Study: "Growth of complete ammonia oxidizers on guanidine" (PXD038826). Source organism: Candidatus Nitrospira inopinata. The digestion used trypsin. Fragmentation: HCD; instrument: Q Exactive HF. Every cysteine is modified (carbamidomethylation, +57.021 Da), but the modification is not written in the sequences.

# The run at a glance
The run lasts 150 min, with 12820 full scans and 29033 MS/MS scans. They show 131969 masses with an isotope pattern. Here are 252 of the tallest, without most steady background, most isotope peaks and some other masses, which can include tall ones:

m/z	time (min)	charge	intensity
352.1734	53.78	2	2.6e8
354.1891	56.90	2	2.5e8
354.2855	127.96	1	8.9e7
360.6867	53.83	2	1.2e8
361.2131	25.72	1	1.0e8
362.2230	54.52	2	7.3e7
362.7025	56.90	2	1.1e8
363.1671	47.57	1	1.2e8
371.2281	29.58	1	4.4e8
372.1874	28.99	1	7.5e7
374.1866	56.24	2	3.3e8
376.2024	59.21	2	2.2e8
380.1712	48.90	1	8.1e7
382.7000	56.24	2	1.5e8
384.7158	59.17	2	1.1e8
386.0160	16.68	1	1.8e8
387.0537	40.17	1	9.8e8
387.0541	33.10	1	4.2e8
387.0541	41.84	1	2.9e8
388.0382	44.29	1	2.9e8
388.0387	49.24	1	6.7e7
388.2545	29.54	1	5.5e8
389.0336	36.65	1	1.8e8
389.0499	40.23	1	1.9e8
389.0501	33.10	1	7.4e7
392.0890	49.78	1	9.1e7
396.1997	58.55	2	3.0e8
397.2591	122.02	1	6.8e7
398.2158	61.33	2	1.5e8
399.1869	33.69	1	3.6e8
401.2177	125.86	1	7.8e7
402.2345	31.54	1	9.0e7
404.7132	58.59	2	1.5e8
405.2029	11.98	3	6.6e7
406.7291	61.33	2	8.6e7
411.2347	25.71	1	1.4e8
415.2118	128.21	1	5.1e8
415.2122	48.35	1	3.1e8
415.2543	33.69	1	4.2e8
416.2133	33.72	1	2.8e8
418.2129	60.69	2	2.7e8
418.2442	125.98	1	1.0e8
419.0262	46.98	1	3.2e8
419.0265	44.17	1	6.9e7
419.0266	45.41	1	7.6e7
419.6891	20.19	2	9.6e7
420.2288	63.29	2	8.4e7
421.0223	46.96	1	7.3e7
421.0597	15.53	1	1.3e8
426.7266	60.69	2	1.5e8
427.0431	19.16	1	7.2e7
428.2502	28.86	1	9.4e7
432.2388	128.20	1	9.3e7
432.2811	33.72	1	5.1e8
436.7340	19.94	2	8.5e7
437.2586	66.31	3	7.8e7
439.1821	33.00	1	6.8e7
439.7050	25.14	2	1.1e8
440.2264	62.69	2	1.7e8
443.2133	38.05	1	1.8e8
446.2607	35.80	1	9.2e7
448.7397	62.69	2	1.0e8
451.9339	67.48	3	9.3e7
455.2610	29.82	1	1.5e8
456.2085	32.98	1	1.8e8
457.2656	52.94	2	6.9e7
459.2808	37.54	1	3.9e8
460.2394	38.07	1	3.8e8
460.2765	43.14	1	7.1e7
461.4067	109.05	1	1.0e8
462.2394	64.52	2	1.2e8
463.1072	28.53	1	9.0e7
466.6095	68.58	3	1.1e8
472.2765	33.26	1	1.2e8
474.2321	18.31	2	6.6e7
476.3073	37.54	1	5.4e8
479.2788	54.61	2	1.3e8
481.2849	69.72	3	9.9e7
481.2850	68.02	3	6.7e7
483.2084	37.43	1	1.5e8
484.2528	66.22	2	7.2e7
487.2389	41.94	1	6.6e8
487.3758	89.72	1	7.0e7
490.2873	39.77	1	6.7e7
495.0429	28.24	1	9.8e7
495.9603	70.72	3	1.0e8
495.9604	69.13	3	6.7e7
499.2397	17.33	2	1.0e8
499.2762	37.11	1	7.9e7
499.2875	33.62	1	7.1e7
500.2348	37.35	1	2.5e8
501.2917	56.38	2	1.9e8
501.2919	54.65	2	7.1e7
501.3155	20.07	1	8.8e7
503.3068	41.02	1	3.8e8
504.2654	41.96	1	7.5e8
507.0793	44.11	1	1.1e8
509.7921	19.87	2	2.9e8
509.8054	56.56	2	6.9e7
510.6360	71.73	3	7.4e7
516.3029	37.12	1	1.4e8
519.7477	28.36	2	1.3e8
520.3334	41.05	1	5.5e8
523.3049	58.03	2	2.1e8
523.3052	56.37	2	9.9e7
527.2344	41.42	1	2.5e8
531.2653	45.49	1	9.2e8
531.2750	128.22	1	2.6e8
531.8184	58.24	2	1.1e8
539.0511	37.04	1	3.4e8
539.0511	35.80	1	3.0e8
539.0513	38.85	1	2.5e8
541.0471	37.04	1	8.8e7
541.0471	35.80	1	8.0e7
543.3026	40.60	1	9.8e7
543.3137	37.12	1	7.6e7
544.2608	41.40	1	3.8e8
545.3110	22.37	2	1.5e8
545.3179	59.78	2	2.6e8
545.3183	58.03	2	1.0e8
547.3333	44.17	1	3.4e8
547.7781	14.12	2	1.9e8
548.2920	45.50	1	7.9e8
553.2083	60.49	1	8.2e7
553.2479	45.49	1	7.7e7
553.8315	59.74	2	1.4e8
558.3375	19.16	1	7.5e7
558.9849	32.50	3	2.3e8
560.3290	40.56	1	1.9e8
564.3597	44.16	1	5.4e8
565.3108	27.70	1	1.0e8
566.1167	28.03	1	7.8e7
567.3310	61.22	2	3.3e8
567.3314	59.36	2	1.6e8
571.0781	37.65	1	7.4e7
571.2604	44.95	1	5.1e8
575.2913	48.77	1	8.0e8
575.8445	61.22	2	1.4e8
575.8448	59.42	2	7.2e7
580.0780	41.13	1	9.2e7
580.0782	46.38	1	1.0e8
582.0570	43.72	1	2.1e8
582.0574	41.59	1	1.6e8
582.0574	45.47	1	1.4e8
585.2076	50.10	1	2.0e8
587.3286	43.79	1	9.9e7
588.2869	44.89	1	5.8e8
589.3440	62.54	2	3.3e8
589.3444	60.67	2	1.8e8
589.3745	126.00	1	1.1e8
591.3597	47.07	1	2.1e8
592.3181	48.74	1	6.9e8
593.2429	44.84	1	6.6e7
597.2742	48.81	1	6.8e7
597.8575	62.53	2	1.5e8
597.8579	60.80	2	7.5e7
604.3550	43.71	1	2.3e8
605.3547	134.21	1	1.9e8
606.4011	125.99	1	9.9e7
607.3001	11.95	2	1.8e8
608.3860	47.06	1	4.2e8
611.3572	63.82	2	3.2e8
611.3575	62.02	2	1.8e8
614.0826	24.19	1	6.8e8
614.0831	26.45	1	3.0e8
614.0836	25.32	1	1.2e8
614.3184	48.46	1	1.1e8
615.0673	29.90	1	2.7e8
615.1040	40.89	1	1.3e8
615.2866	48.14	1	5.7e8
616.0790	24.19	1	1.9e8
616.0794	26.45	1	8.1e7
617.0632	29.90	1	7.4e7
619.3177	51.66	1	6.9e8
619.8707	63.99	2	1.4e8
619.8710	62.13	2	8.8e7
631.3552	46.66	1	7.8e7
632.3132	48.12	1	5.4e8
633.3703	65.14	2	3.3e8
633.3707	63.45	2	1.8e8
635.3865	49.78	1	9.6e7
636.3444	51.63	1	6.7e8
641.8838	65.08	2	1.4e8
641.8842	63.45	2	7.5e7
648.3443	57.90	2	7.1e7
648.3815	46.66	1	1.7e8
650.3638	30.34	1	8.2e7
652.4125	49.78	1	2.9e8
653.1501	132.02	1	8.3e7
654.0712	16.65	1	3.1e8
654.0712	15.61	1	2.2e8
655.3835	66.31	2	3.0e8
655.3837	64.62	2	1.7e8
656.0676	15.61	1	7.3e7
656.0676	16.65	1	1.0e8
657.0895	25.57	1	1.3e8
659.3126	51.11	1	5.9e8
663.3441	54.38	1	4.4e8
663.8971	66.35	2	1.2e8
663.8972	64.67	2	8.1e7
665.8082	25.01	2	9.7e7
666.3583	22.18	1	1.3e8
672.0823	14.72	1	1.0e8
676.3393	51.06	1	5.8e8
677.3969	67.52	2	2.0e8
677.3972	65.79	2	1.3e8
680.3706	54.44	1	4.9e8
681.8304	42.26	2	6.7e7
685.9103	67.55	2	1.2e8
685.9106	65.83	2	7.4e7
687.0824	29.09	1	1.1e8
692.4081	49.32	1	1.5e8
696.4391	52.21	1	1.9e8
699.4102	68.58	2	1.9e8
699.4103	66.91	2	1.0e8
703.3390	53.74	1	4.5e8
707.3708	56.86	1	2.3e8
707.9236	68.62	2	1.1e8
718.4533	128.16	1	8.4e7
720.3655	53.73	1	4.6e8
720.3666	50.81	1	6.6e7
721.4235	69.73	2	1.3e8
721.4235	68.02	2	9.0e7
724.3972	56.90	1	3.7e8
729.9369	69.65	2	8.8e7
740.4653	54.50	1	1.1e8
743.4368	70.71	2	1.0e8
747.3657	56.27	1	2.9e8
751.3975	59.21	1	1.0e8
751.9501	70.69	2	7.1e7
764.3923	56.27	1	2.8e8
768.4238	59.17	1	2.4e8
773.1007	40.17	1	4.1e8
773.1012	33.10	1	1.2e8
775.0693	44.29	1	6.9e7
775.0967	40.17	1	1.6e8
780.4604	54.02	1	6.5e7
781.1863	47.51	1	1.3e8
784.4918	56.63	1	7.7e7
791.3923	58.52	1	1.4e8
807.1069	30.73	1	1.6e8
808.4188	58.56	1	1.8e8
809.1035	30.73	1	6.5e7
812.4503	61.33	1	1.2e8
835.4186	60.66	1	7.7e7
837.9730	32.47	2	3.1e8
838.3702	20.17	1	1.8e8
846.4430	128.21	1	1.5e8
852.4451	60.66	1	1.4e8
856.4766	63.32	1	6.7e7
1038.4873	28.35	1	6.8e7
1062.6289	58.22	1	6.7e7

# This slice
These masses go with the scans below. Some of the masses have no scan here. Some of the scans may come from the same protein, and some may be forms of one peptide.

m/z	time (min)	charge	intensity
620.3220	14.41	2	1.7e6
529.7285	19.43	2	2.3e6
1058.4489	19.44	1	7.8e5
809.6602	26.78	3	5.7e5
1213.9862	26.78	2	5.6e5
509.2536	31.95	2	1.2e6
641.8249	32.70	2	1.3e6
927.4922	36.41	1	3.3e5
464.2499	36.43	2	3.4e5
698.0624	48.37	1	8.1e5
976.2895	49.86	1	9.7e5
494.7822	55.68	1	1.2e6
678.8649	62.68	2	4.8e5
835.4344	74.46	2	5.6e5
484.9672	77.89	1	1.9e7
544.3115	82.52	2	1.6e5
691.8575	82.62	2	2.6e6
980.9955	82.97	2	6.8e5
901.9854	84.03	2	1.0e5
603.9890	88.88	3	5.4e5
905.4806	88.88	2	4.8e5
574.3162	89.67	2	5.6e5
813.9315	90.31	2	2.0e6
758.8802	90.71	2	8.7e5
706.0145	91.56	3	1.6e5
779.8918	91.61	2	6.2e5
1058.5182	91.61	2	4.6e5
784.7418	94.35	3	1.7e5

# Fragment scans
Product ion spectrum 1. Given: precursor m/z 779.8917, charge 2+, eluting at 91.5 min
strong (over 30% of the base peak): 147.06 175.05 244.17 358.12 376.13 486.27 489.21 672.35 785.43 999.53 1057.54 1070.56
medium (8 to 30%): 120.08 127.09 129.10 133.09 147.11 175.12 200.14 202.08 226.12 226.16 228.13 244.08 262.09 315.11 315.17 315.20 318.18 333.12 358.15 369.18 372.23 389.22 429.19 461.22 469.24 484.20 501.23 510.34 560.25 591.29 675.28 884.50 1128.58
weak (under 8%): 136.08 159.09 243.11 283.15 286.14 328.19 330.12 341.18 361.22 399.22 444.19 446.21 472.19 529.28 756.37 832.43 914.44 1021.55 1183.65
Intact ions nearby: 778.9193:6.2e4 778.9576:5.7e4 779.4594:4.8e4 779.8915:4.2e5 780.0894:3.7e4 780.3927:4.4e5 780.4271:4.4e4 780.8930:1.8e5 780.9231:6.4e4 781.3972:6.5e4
Peaks accounted for: {"147.11": "y1", "244.17": "y2", "315.20": "y3", "372.23": "y4", "486.27": "y5", "672.35": "y6", "785.43": "y7", "884.50": "y8", "999.53": "y9", "1070.56": "y10", "1183.65": "y11", "175.05": "b1", "262.09": "b2", "376.13": "b3", "489.21": "b4", "560.25": "b5", "675.28": "b6", "129.10": "y1-H2O", "226.16": "y2-H2O", "469.24": "y5-NH3", "244.08": "b2-H2O", "358.12": "b3-H2O", "472.19": "b4-NH3", "147.06": "a1", "461.22": "a4", "200.14": "internal NL-CO", "202.08": "internal SN", "226.12": "internal GAP", "228.13": "internal NL", "243.11": "internal NGA", "286.14": "internal ADV", "315.17": "internal SNL", "328.19": "internal DVI", "358.15": "internal WNG", "399.22": "internal LADV", "429.19": "internal WNGA", "159.09": "imm(W)"}
Leading candidate: [Carbamyl]-MSNLADVIWNGAPK
Match confidence: high, 90%
Source protein: Ammonia monooxygenase, subunit C (amoC3, A0A0S4KQV9, Candidatus Nitrospira)

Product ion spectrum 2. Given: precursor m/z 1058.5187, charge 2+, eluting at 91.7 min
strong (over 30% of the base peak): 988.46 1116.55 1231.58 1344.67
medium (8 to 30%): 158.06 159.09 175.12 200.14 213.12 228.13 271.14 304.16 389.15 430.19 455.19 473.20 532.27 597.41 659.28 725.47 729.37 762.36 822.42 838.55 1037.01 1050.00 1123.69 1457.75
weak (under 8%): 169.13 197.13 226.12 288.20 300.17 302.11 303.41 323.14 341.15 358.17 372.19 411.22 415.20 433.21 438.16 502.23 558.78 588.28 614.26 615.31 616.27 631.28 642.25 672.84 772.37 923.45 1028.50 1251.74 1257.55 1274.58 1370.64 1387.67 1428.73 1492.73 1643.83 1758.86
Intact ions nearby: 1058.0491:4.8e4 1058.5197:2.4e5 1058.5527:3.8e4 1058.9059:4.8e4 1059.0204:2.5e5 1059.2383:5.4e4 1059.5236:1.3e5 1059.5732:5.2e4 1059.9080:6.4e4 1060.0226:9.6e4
Peaks accounted for: {"175.12": "y1", "304.16": "y2", "433.21": "y3", "532.27": "y4", "762.36": "y6", "988.46": "y8", "1116.55": "y9", "558.78": "y9++", "1231.58": "y10", "1344.67": "y11", "672.84": "y11++", "1457.75": "y12", "1643.83": "y13", "822.42": "y13++", "1758.86": "y14", "923.45": "y15++", "158.06": "b1", "271.14": "b2", "358.17": "b3", "473.20": "b4", "659.28": "b5", "772.37": "b6", "415.20": "y3-H2O", "341.15": "b3-NH3", "455.19": "b4-H2O", "642.25": "b5-NH3", "631.28": "a5", "1050.00": "precursor-NH3++", "300.17": "internal WL", "302.11": "internal DW", "389.15": "internal SDW", "502.23": "internal LSDW", "159.09": "imm(W)"}
Leading candidate: [Carbamyl]-NLSDWLLDKPETEVEER
Match confidence: high, 85%
Next best: other (very low, 15%)
Source protein: RsbT co-antagonist protein RsbRD N-terminal domain-containing protein (NITINOP_2676, A0A0S4KW83, Candidatus Nitrospira)

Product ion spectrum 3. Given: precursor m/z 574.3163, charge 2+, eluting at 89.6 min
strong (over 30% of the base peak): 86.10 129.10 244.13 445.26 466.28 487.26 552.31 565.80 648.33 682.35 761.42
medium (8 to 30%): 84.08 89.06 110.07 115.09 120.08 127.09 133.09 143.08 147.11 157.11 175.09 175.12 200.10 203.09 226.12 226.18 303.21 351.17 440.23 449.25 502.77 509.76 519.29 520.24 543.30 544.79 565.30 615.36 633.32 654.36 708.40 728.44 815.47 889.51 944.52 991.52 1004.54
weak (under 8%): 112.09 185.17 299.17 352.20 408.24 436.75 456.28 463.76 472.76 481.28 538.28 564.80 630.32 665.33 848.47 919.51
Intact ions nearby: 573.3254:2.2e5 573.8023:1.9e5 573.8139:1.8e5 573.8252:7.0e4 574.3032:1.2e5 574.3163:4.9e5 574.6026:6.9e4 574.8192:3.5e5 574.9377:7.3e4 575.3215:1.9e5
Peaks accounted for: {"175.12": "y1", "466.28": "y4", "708.40": "y6", "991.52": "y9", "440.23": "b4", "682.35": "b6", "487.26": "b9++", "157.11": "y1-H2O", "352.20": "y3-NH3", "449.25": "y4-NH3", "665.33": "b6-NH3", "654.36": "a6", "565.30": "precursor-H2O++", "565.80": "precursor-NH3++", "86.10": "imm(L/I)", "112.09": "imm(R-NH3)"}
Leading candidate: RPADLEPPPR
Match confidence: high, 90%
Source protein: Transcriptional regulator, LuxR family (NITINOP_1144, A0A0S4KP28, Candidatus Nitrospira)

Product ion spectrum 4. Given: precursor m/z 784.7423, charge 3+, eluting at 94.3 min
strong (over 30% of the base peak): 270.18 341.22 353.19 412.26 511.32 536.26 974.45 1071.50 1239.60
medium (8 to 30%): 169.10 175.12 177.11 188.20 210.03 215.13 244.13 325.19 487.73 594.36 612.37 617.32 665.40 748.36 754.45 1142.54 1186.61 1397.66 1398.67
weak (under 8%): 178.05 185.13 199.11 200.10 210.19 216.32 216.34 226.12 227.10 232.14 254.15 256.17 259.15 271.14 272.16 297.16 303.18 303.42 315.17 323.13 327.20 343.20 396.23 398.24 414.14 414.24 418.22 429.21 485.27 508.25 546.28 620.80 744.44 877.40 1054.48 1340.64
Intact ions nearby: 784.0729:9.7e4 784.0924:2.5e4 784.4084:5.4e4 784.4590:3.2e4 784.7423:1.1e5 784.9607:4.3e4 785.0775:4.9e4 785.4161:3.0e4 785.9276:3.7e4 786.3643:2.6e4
Peaks accounted for: no ion series assigned
Leading candidate: unassigned

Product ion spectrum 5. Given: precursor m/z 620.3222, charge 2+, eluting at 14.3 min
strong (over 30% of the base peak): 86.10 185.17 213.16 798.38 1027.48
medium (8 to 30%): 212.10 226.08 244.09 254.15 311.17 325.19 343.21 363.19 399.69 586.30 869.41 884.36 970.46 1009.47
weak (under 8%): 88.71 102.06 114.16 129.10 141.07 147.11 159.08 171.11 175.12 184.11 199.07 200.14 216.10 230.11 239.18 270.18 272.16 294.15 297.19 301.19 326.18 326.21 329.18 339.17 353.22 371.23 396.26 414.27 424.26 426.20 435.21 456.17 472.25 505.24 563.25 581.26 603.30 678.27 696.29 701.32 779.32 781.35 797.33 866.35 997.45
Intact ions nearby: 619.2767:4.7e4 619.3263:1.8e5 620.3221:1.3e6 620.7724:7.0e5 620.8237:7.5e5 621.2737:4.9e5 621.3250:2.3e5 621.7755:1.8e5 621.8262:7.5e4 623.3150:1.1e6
Peaks accounted for: {"175.12": "y1", "343.21": "y3", "472.25": "y4", "586.30": "y5", "701.32": "y6", "798.38": "y7", "399.69": "y7++", "869.41": "y8", "435.21": "y8++", "970.46": "y9", "1027.48": "y10", "213.16": "b2", "270.18": "b3", "371.23": "b4", "326.18": "y3-NH3", "781.35": "y7-NH3", "1009.47": "y10-H2O", "505.24": "y10-H2O++", "353.22": "b4-H2O", "424.26": "b5-H2O", "185.17": "a2", "141.07": "internal GT-H2O", "159.08": "internal GT", "171.11": "internal IG", "212.10": "internal GTA-H2O", "216.10": "internal NE-CO", "226.08": "internal NE-H2O", "230.11": "internal GTA", "244.09": "internal NE", "254.15": "internal IGT-H2O", "272.16": "internal IGT", "456.17": "internal PDNE", "86.10": "imm(L/I)", "102.06": "imm(E)"}
Leading candidate: VIGTAPDNEPAR
Match confidence: very high, 99%
Source protein: Uncharacterized protein (NITINOP_2454, A0A0S4L0A2, Candidatus Nitrospira)

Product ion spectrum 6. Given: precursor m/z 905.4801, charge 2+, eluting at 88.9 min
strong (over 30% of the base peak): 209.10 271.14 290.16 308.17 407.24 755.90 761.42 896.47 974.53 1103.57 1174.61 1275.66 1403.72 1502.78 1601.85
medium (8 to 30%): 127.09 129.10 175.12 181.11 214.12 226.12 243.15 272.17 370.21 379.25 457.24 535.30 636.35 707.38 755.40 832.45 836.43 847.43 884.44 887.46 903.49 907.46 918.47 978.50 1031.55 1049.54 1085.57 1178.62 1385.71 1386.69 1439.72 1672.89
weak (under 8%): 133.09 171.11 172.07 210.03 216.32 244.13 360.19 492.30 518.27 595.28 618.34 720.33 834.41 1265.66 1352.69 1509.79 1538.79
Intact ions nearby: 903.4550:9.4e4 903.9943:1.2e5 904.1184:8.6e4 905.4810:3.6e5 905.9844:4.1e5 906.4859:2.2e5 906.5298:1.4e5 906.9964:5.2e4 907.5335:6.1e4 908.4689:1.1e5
Peaks accounted for: {"175.12": "y1", "761.42": "y7", "832.45": "y8", "903.49": "y9", "974.53": "y10", "1103.57": "y11", "1174.61": "y12", "1275.66": "y13", "1403.72": "y14", "1502.78": "y15", "1601.85": "y16", "1672.89": "y17", "209.10": "b2", "308.17": "b3", "407.24": "b4", "535.30": "b5", "636.35": "b6", "707.38": "b7", "836.43": "b8", "907.46": "b9", "978.50": "b10", "1049.54": "b11", "1385.71": "y14-H2O", "1386.69": "y14-NH3", "290.16": "b3-H2O", "518.27": "b5-NH3", "618.34": "b6-H2O", "181.11": "a2", "379.25": "a4", "896.47": "precursor-H2O++", "171.11": "internal AV", "214.12": "internal AAA"}
Leading candidate: HAVVQTAEAAAPTSLSTR
Match confidence: very high, 99%
Source protein: Uncharacterized protein (NITINOP_2097, A0A0S4KUT4, Candidatus Nitrospira)

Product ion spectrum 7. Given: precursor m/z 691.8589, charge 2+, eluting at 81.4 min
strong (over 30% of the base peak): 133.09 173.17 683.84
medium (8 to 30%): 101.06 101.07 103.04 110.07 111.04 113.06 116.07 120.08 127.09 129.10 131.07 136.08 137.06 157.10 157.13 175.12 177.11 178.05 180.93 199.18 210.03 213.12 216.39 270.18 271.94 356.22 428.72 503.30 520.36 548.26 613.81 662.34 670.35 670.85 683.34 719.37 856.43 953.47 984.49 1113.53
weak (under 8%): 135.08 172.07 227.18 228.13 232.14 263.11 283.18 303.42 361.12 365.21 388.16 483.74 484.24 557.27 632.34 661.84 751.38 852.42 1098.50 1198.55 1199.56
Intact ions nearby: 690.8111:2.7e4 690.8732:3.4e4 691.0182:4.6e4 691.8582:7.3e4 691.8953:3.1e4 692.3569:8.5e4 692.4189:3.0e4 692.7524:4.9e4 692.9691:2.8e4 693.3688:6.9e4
Peaks accounted for: {"175.12": "y1", "503.30": "y4", "632.34": "y5", "719.37": "y6", "856.43": "y7", "428.72": "y7++", "984.49": "y8", "1113.53": "y9", "557.27": "y9++", "613.81": "y10++", "157.10": "b1", "270.18": "b2", "751.38": "b6", "483.74": "y8-H2O++", "484.24": "y8-NH3++", "548.26": "y9-H2O++", "129.10": "a1", "683.34": "precursor-NH3++", "101.07": "imm(Q)", "110.07": "imm(H)"}
Leading candidate: [Carbamyl]-LIEQHSEQLSR
Match confidence: high, 85%
Next best: other (very low, 15%)
Source protein: RsbT co-antagonist protein RsbRD N-terminal domain-containing protein (NITINOP_2676, A0A0S4KW83, Candidatus Nitrospira)

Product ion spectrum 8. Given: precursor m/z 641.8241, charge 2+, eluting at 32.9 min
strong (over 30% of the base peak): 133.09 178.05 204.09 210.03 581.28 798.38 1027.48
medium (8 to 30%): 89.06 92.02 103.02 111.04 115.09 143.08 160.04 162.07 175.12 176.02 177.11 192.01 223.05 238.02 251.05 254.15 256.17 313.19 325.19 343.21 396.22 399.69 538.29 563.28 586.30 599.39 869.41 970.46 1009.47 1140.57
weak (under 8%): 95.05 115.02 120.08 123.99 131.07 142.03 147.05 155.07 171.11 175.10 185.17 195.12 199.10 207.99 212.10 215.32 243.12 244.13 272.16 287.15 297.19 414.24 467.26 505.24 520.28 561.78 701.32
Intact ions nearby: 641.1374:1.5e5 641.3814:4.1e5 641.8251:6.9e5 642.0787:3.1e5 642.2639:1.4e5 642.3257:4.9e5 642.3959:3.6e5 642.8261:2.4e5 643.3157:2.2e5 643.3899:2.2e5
Compared with scan 5, this peptide measures about 43.00 Da heavier. Recurring here: scan 5's y3, y5, y6, y7, y7++, y8, y9 and y10. Shifted by that mass: scan 5's b2 to 256.17, b3 to 313.19, b4 to 414.24.
Peaks accounted for: {"175.12": "y1", "343.21": "y3", "586.30": "y5", "701.32": "y6", "798.38": "y7", "399.69": "y7++", "869.41": "y8", "970.46": "y9", "1027.48": "y10", "1140.57": "y11", "143.08": "b1", "256.17": "b2", "313.19": "b3", "414.24": "b4", "1009.47": "y10-H2O", "505.24": "y10-H2O++", "561.78": "y11-H2O++", "396.22": "b4-H2O", "467.26": "b5-H2O", "115.09": "a1", "254.15": "internal IGT-H2O", "272.16": "internal IGT"}
Leading candidate: [Carbamyl]-VIGTAPDNEPAR
Match confidence: high, 85%
Next best: other (very low, 15%)
Source protein: Uncharacterized protein (NITINOP_2454, A0A0S4L0A2, Candidatus Nitrospira)

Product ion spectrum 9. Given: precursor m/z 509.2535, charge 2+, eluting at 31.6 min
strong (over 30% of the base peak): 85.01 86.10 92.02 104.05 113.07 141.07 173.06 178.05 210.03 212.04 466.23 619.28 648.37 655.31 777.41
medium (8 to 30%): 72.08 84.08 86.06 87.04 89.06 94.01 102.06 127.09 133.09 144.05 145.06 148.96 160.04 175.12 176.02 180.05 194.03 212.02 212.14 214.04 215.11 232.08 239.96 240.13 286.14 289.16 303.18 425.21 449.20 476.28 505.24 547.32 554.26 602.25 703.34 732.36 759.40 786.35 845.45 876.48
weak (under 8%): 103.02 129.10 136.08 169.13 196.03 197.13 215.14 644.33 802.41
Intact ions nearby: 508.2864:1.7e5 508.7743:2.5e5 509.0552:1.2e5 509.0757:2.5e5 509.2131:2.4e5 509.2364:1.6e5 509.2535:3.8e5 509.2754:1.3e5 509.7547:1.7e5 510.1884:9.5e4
Peaks accounted for: {"175.12": "y1", "303.18": "y3", "505.24": "y5", "619.28": "y6", "732.36": "y7", "845.45": "y8", "173.06": "b1", "286.14": "b2", "215.11": "y2-NH3", "602.25": "y6-NH3", "145.06": "a1", "86.10": "imm(L/I)", "102.06": "imm(E)"}
Leading candidate: [Carbamyl]-ELLNSDAGR
Match confidence: high, 90%
Source protein: 1,4-alpha-glucan branching enzyme GlgB (glgB, A0A0S4KTH6, Candidatus Nitrospira)

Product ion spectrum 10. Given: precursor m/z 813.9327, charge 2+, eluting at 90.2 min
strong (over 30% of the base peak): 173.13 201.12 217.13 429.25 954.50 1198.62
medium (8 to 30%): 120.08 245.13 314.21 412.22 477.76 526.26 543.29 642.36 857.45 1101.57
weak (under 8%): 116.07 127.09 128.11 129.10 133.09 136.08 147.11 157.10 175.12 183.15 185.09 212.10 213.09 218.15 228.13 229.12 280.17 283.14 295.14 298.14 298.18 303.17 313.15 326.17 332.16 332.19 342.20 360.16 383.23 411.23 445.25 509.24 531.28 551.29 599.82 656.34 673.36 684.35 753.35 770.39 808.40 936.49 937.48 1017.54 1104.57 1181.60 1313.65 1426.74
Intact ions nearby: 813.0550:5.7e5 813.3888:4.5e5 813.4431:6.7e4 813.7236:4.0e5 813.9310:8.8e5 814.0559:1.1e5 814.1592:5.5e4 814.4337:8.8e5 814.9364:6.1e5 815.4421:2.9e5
Peaks accounted for: {"147.11": "y1", "218.15": "y2", "332.19": "y3", "429.25": "y4", "543.29": "y5", "642.36": "y6", "954.50": "y9", "477.76": "y9++", "1101.57": "y10", "551.29": "y10++", "599.82": "y11++", "1313.65": "y12", "1426.74": "y13", "201.12": "b2", "314.21": "b3", "673.36": "b6", "857.45": "b8", "1198.62": "b11", "129.10": "y1-H2O", "412.22": "y4-NH3", "526.26": "y5-NH3", "936.49": "y9-H2O", "937.48": "y9-NH3", "411.23": "b4-H2O", "173.13": "a2", "157.10": "internal PS-CO", "185.09": "internal PS", "212.10": "internal NP", "213.09": "internal DP", "217.13": "internal PF-CO", "228.13": "internal QV", "229.12": "internal LD", "245.13": "internal PF", "283.14": "internal PNA", "295.14": "internal PSQ-H2O", "313.15": "internal PSQ", "326.17": "internal LDP", "332.16": "internal FPS", "342.20": "internal ILD", "360.16": "internal DPF", "656.34": "internal PFPSQV", "120.08": "imm(F)"}
Leading candidate: SILDPFPSQVNPNAK
Match confidence: very high, 99%
Source protein: Ammonia monooxygenase, subunit C (amoC3, A0A0S4KQV9, Candidatus Nitrospira)

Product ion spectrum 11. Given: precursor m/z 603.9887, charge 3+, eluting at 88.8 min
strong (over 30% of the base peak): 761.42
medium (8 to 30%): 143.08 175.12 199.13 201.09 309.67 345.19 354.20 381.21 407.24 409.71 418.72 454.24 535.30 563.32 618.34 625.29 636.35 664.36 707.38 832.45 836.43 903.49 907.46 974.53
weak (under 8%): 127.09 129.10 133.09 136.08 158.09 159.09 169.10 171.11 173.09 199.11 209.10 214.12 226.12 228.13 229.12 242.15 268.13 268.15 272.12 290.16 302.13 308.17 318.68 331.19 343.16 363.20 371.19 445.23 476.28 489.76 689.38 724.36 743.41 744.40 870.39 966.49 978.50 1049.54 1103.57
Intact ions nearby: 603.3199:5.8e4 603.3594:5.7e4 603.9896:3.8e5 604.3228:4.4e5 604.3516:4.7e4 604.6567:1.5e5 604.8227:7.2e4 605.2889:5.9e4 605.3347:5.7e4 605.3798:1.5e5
Same neutral mass as scan 6, in a different charge state and at about the same time. Recurring here: that scan's b10, b11, y1, y7, y8, y9, y10 and y11.
Peaks accounted for: {"175.12": "y1", "363.20": "y3", "476.28": "y4", "563.32": "y5", "664.36": "y6", "761.42": "y7", "381.21": "y7++", "832.45": "y8", "903.49": "y9", "974.53": "y10", "1103.57": "y11", "209.10": "b2", "308.17": "b3", "407.24": "b4", "535.30": "b5", "268.15": "b5++", "636.35": "b6", "318.68": "b6++", "707.38": "b7", "354.20": "b7++", "836.43": "b8", "418.72": "b8++", "907.46": "b9", "454.24": "b9++", "978.50": "b10", "489.76": "b10++", "1049.54": "b11", "158.09": "y1-NH3", "345.19": "y3-H2O", "743.41": "y7-H2O", "290.16": "b3-H2O", "618.34": "b6-H2O", "309.67": "b6-H2O++", "689.38": "b7-H2O", "409.71": "b8-H2O++", "445.23": "b9-H2O++", "143.08": "internal AA", "169.10": "internal AP", "171.11": "internal AV", "173.09": "internal TA", "199.11": "internal PT", "201.09": "internal AE", "214.12": "internal AAA", "228.13": "internal VQ", "272.12": "internal AEA", "302.13": "internal TAE", "343.16": "internal AEAA"}
Leading candidate: HAVVQTAEAAAPTSLSTR
Match confidence: very high, 99%
Source protein: Uncharacterized protein (NITINOP_2097, A0A0S4KUT4, Candidatus Nitrospira)

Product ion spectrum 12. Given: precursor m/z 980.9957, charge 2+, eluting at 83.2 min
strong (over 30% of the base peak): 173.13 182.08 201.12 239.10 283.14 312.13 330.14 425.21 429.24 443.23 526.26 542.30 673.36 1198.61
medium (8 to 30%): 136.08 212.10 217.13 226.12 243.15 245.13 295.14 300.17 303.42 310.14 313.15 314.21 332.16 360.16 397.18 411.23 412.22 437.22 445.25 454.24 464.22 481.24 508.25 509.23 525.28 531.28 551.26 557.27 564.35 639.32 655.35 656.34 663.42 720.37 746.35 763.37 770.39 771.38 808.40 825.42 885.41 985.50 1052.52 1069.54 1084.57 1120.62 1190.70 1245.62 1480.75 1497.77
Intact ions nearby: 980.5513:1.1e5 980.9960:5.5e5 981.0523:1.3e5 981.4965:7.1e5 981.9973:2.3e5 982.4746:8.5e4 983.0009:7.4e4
Compared with scan 10, the neutral mass is about 334.13 Da heavier. The peaks in common include that scan's b2, b3, b6 and b11. Moved by the same mass: that scan's y1 to 481.24 (y4 here), y4 to 763.37 (y7 here).
Peaks accounted for: {"182.08": "y1", "239.10": "y2", "310.14": "y3", "481.24": "y4", "763.37": "y7", "201.12": "b2", "314.21": "b3", "429.24": "b4", "673.36": "b6", "985.50": "b9", "1084.57": "b10", "1198.61": "b11", "1480.75": "b14", "464.22": "y4-NH3", "746.35": "y7-NH3", "655.35": "b6-H2O", "173.13": "a2", "283.14": "internal PNA", "295.14": "internal PSQ-H2O", "300.17": "internal K[Carbamyl]AG", "313.15": "internal PSQ", "332.16": "internal FPS", "360.16": "internal DPF", "397.18": "internal NPNA", "412.22": "internal PSQV", "425.21": "internal VNPN", "454.24": "internal PNAK[Carbamyl]", "525.28": "internal PNAK[Carbamyl]A", "557.27": "internal PFPSQ", "656.34": "internal PFPSQV", "136.08": "imm(Y)"}
Leading candidate: SILDPFPSQVNPNAK[Carbamyl]AGY
Match confidence: high, 90%
Source protein: Ammonia monooxygenase, subunit C (amoC3, A0A0S4KQV9, Candidatus Nitrospira)

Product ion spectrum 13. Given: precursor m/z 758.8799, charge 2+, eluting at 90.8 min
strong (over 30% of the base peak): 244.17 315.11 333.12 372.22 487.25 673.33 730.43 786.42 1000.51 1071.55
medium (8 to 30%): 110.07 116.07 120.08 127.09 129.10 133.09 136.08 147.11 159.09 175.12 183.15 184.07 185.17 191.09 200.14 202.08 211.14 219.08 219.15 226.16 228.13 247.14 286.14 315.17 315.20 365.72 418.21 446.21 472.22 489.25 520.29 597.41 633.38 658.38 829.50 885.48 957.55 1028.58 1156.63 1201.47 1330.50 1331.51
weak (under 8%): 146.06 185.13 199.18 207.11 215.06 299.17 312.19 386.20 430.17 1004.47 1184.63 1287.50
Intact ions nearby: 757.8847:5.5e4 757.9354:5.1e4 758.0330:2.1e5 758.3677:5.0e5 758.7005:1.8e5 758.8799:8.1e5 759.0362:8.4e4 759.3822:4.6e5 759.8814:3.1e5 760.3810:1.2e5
Against scan 1, the neutral mass is about 42.02 Da lighter. Shared peaks include scan 1's y1, y2, y3 and y4.
Peaks accounted for: {"147.11": "y1", "244.17": "y2", "315.20": "y3", "372.22": "y4", "487.25": "y5", "673.33": "y6", "786.42": "y7", "885.48": "y8", "1000.51": "y9", "1071.55": "y10", "1184.63": "y11", "219.08": "b2", "333.12": "b3", "446.21": "b4", "129.10": "y1-H2O", "226.16": "y2-H2O", "315.11": "b3-H2O", "191.09": "a2", "418.21": "a4", "184.07": "internal SN-H2O", "185.13": "internal LA", "200.14": "internal NL-CO", "202.08": "internal SN", "228.13": "internal NL", "286.14": "internal ADV", "299.17": "internal NLA", "315.17": "internal SNL", "386.20": "internal SNLA", "430.17": "internal WN[Deamidated]GA", "472.22": "internal IWN[Deamidated]G", "159.09": "imm(W)"}
Leading candidate: MSNLADVIWN[Deamidated]GAPK
Match confidence: very high, 99%
Source protein: Ammonia monooxygenase, subunit C (amoC3, A0A0S4KQV9, Candidatus Nitrospira)

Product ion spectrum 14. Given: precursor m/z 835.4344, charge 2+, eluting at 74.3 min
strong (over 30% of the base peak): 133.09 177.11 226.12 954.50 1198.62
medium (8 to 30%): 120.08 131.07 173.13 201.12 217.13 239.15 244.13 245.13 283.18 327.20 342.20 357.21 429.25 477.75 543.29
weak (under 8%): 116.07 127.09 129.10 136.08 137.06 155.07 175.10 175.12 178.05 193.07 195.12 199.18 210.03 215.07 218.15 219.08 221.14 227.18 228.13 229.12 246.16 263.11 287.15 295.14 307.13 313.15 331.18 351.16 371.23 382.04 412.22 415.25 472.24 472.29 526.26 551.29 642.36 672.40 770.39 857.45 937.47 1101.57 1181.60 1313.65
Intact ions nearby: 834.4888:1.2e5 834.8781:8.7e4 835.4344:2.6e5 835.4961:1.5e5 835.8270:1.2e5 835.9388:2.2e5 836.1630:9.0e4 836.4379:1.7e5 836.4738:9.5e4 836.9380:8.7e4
Compared with scan 10, this peptide measures about 43.00 Da heavier. Recurring here: scan 10's y4, y5, y6, y9, y9++, y10, y10++ and y12. Shifted by that mass: scan 10's b2 to 244.13, b3 to 357.21.
Peaks accounted for: {"218.15": "y2", "429.25": "y4", "543.29": "y5", "642.36": "y6", "857.45": "y8", "954.50": "y9", "477.75": "y9++", "1101.57": "y10", "551.29": "y10++", "1198.62": "y11", "1313.65": "y12", "244.13": "b2", "357.21": "b3", "472.24": "b4", "129.10": "y1-H2O", "201.12": "y2-NH3", "412.22": "y4-NH3", "526.26": "y5-NH3", "937.47": "y9-NH3", "1181.60": "y11-NH3", "226.12": "b2-H2O", "199.18": "internal IL-CO", "217.13": "internal PF-CO", "227.18": "internal IL", "228.13": "internal QV", "229.12": "internal LD", "245.13": "internal PF", "295.14": "internal PSQ-H2O", "313.15": "internal PSQ", "342.20": "internal ILD", "120.08": "imm(F)"}
Leading candidate: [Carbamyl]-SILDPFPSQVNPNAK
Match confidence: high, 90%
Source protein: Ammonia monooxygenase, subunit C (amoC3, A0A0S4KQV9, Candidatus Nitrospira)

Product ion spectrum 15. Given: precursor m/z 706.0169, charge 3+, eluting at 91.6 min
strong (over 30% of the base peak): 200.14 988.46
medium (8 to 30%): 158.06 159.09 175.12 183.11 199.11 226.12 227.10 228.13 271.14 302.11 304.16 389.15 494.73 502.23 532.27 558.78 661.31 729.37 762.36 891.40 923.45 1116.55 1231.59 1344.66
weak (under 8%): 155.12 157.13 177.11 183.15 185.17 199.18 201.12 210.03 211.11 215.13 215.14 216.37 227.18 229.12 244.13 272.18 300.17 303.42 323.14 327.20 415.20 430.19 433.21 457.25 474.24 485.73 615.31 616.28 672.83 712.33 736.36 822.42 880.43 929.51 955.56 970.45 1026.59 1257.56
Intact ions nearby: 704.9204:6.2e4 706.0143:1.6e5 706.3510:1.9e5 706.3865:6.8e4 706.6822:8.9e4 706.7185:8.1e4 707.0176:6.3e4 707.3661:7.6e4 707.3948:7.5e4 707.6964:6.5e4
Same neutral mass as scan 2, in a different charge state and at about the same time. Recurring here: scan 2's y8, y9, y9++, y10, y11, y11++, y13++ and y15++.
Peaks accounted for: {"175.12": "y1", "304.16": "y2", "433.21": "y3", "532.27": "y4", "661.31": "y5", "762.36": "y6", "891.40": "y7", "988.46": "y8", "494.73": "y8++", "1116.55": "y9", "558.78": "y9++", "1231.59": "y10", "1344.66": "y11", "672.83": "y11++", "729.37": "y12++", "822.42": "y13++", "923.45": "y15++", "158.06": "b1", "271.14": "b2", "415.20": "y3-H2O", "970.45": "y8-H2O", "485.73": "y8-H2O++", "183.11": "internal LS-H2O", "199.11": "internal PE-CO", "199.18": "internal LL-CO", "201.12": "internal LS", "227.10": "internal PE", "227.18": "internal LL", "229.12": "internal LD", "244.13": "internal DK", "272.18": "internal WL-CO", "300.17": "internal WL", "302.11": "internal DW", "389.15": "internal SDW", "502.23": "internal LSDW", "159.09": "imm(W)"}
Leading candidate: [Carbamyl]-NLSDWLLDKPETEVEER
Match confidence: high, 90%
Source protein: RsbT co-antagonist protein RsbRD N-terminal domain-containing protein (NITINOP_2676, A0A0S4KW83, Candidatus Nitrospira)

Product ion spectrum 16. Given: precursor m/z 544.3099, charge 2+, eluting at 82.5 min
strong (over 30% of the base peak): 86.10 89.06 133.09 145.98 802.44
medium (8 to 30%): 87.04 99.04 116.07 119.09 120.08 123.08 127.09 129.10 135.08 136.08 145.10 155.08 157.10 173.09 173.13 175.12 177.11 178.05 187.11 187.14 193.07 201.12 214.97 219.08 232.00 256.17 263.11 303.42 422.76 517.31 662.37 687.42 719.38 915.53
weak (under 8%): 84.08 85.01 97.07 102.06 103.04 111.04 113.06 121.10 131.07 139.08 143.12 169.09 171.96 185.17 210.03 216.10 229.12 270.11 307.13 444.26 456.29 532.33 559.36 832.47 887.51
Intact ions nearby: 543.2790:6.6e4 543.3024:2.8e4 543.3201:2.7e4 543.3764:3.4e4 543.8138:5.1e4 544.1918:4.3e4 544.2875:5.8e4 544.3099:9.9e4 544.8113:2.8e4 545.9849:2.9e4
Peaks accounted for: {"175.12": "y1", "517.31": "y4", "687.42": "y6", "802.44": "y7", "915.53": "y8", "173.09": "b2", "155.08": "b2-H2O", "145.10": "a2", "86.10": "imm(L/I)"}
Leading candidate: ATLN[Deamidated]GLTQLR
Match confidence: very high, 99%
Source protein: Small ribosomal subunit protein uS5 (rpsE, A0A0S4KQK3, Candidatus Nitrospira)

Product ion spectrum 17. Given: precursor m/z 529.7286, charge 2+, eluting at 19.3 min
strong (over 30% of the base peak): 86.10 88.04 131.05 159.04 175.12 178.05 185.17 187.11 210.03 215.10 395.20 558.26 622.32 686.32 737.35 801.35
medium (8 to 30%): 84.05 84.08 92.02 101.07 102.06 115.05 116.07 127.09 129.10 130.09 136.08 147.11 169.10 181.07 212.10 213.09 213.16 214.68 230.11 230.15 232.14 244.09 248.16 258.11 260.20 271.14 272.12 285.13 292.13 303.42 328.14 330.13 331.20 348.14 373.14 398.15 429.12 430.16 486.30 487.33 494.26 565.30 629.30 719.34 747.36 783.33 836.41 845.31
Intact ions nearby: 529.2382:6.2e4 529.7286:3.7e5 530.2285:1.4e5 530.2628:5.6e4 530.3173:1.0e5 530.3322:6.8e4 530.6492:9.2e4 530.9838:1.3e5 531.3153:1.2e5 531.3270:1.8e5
Peaks accounted for: {"147.11": "y1", "248.16": "y2", "395.20": "y3", "558.26": "y4", "629.30": "y5", "686.32": "y6", "801.35": "y7", "159.04": "b1", "258.11": "b2", "373.14": "b3", "430.16": "b4", "129.10": "y1-H2O", "130.09": "y1-NH3", "230.15": "y2-H2O", "331.20": "y3-CH4SO", "494.26": "y4-CH4SO", "565.30": "y5-CH4SO", "622.32": "y6-CH4SO", "737.35": "y7-CH4SO", "783.33": "y7-H2O", "836.41": "y8-CH4SO", "131.05": "a1", "230.11": "a2", "244.09": "internal DGA", "272.12": "internal VDG", "292.13": "internal GAY", "84.08": "imm(K-NH3)", "88.04": "imm(D)", "136.08": "imm(Y)"}
Leading candidate: [Carbamyl]-DVDGAYM[Oxidation]TK
Match confidence: high, 90%
Source protein: Keratin, type II cytoskeletal 1 (KRT1, P04264, Homo sapiens) (or a close relative), a common contaminant

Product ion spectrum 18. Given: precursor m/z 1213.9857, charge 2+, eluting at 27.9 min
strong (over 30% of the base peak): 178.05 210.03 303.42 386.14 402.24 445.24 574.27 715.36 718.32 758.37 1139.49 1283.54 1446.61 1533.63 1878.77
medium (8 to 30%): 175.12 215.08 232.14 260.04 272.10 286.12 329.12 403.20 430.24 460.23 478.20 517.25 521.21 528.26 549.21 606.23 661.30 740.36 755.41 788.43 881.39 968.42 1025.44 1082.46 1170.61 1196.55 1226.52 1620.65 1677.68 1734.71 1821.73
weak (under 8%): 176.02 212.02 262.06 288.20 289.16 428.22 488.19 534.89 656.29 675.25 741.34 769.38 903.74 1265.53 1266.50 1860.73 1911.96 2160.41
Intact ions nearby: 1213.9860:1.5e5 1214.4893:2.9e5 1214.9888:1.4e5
Peaks accounted for: {"175.12": "y1", "232.14": "y2", "289.16": "y3", "403.20": "y5", "460.23": "y6", "517.25": "y7", "574.27": "y8", "661.30": "y9", "718.32": "y10", "881.39": "y11", "968.42": "y12", "1025.44": "y13", "1082.46": "y14", "1139.49": "y15", "1226.52": "y16", "1283.54": "y17", "1446.61": "y18", "1533.63": "y19", "1620.65": "y20", "1677.68": "y21", "1734.71": "y22", "1821.73": "y23", "1878.77": "y24", "215.08": "b3", "272.10": "b4", "329.12": "b5", "386.14": "b6", "549.21": "b7", "606.23": "b8", "1265.53": "y17-H2O", "1266.50": "y17-NH3", "1860.73": "y24-H2O", "675.25": "b9-H2O", "521.21": "a7"}
Leading candidate: [Carbamyl]-GGGGGGYGSGGSSYGSGGGSYGSGGGGGGGR
Match confidence: high, 90%
Source protein: Keratin, type II cytoskeletal 1 (KRT1, P04264, Homo sapiens) (or a close relative), a common contaminant

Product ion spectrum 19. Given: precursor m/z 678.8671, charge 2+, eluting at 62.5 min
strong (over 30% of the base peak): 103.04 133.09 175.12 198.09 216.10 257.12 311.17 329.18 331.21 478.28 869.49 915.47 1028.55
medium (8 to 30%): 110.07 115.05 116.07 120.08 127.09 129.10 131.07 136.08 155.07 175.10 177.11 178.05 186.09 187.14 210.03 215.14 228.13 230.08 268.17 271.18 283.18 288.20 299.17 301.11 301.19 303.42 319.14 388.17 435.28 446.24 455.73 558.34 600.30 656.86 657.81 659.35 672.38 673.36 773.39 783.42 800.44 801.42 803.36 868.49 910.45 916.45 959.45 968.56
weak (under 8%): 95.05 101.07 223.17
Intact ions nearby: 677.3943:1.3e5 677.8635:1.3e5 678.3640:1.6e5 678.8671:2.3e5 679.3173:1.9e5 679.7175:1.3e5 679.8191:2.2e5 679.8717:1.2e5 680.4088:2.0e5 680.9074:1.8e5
Peaks accounted for: {"175.12": "y1", "288.20": "y2", "558.34": "y5", "672.38": "y6", "800.44": "y7", "915.47": "y8", "1028.55": "y9", "115.05": "b1", "216.10": "b2", "329.18": "b3", "271.18": "y2-NH3", "783.42": "y7-NH3", "198.09": "b2-H2O", "311.17": "b3-H2O", "301.19": "a3", "101.07": "imm(Q)"}
Leading candidate: [Carbamyl]-ATILDQNGNVLR
Match confidence: high, 85%
Next best: other (very low, 15%)
Source protein: Uncharacterized protein (NITINOP_2097, A0A0S4KUT4, Candidatus Nitrospira)

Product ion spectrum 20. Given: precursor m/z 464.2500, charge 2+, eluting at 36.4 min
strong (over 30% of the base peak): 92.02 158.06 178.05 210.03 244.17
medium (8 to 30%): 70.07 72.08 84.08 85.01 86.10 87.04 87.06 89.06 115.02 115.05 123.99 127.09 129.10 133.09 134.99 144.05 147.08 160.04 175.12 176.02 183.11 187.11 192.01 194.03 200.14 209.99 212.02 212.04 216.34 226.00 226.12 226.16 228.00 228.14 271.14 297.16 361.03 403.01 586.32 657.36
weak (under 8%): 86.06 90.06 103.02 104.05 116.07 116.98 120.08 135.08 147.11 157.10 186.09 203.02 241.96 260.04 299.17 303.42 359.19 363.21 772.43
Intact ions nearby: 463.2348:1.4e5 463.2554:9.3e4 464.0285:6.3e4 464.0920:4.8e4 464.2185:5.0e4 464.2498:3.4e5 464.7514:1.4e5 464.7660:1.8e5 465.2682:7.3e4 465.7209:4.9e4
Peaks accounted for: {"147.11": "y1", "244.17": "y2", "359.19": "y3", "586.32": "y5", "657.36": "y6", "158.06": "b1", "271.14": "b2", "129.10": "y1-H2O", "226.16": "y2-H2O", "299.17": "internal LAN", "70.07": "imm(P)", "84.08": "imm(K-NH3)", "86.10": "imm(L/I)", "87.06": "imm(N)"}
Leading candidate: [Carbamyl]-NLANLDPK
Match confidence: high, 90%
Source protein: Ammonia monooxygenase, subunit C (amoC3, A0A0S4KQV9, Candidatus Nitrospira)

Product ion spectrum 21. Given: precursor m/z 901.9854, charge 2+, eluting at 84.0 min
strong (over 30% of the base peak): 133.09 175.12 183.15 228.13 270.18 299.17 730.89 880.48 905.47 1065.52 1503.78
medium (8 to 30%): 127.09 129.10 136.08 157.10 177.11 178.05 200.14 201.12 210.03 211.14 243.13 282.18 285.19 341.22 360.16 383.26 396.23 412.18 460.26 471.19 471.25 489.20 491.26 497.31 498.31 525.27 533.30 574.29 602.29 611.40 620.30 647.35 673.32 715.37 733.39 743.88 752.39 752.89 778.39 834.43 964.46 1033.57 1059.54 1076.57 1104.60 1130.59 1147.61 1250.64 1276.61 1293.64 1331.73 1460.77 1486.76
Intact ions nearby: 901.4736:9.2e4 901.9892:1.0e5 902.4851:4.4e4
Peaks accounted for: no ion series assigned
Leading candidate: unassigned

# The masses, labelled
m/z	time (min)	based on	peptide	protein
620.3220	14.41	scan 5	VIGTAPDNEPAR	Uncharacterized protein (A0A0S4L0A2)
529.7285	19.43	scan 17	[Carbamyl]-DVDGAYM[Oxidation]TK	KRT1 of Homo sapiens (or a close relative), a contaminant
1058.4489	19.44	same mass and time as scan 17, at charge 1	[Carbamyl]-DVDGAYM[Oxidation]TK	KRT1 of Homo sapiens (or a close relative), a contaminant
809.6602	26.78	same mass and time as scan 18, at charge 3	[Carbamyl]-GGGGGGYGSGGSSYGSGGGSYGSGGGGGGGR	KRT1 of Homo sapiens (or a close relative), a contaminant
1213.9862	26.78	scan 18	[Carbamyl]-GGGGGGYGSGGSSYGSGGGSYGSGGGGGGGR	KRT1 of Homo sapiens (or a close relative), a contaminant
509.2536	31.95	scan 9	[Carbamyl]-ELLNSDAGR	glgB
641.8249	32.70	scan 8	[Carbamyl]-VIGTAPDNEPAR	Uncharacterized protein (A0A0S4L0A2)
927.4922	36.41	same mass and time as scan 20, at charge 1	[Carbamyl]-NLANLDPK	amoC3
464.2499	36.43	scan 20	[Carbamyl]-NLANLDPK	amoC3
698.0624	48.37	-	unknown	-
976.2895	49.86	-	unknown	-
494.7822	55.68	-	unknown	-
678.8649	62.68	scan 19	[Carbamyl]-ATILDQNGNVLR	Uncharacterized protein (A0A0S4KUT4)
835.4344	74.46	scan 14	[Carbamyl]-SILDPFPSQVNPNAK	amoC3
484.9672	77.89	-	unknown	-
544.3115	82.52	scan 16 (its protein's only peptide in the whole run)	ATLN[Deamidated]GLTQLR	rpsE (rests on one peptide)
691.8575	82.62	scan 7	[Carbamyl]-LIEQHSEQLSR	RsbT co-antagonist protein RsbRD N-terminal domain-containing protein (A0A0S4KW83)
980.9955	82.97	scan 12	SILDPFPSQVNPNAK[Carbamyl]AGY	amoC3
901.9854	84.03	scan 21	unknown	-
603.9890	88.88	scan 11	HAVVQTAEAAAPTSLSTR	Uncharacterized protein (A0A0S4KUT4)
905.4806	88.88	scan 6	HAVVQTAEAAAPTSLSTR	Uncharacterized protein (A0A0S4KUT4)
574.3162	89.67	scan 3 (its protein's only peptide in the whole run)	RPADLEPPPR	Transcriptional regulator, LuxR family (A0A0S4KP28) (rests on one peptide)
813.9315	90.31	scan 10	SILDPFPSQVNPNAK	amoC3
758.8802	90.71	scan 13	MSNLADVIWN[Deamidated]GAPK	amoC3
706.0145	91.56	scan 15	[Carbamyl]-NLSDWLLDKPETEVEER	RsbT co-antagonist protein RsbRD N-terminal domain-containing protein (A0A0S4KW83)
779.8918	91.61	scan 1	[Carbamyl]-MSNLADVIWNGAPK	amoC3
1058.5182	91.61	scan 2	[Carbamyl]-NLSDWLLDKPETEVEER	RsbT co-antagonist protein RsbRD N-terminal domain-containing protein (A0A0S4KW83)
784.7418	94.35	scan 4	unknown	-

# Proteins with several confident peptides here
- Scans 1, 10, 12, 13, 14 and 20: 4 peptides of Ammonia monooxygenase, subunit C (amoC3, A0A0S4KQV9, Candidatus Nitrospira). These scans cover residues 85-92 and 238-269 of its 269 residues.
- Scans 2, 7 and 15: 2 peptides of RsbT co-antagonist protein RsbRD N-terminal domain-containing protein (NITINOP_2676, A0A0S4KW83, Candidatus Nitrospira). These scans cover residues 9-19 and 52-68 of its 161 residues.
- Scans 6, 11 and 19: 2 peptides of Uncharacterized protein (NITINOP_2097, A0A0S4KUT4, Candidatus Nitrospira). These scans cover residues 42-71 of its 196 residues.
- Scans 17 and 18: 2 peptides of Keratin, type II cytoskeletal 1 (KRT1, P04264, Homo sapiens), a common contaminant. These scans cover residues 290-298 and 519-549 of its 644 residues.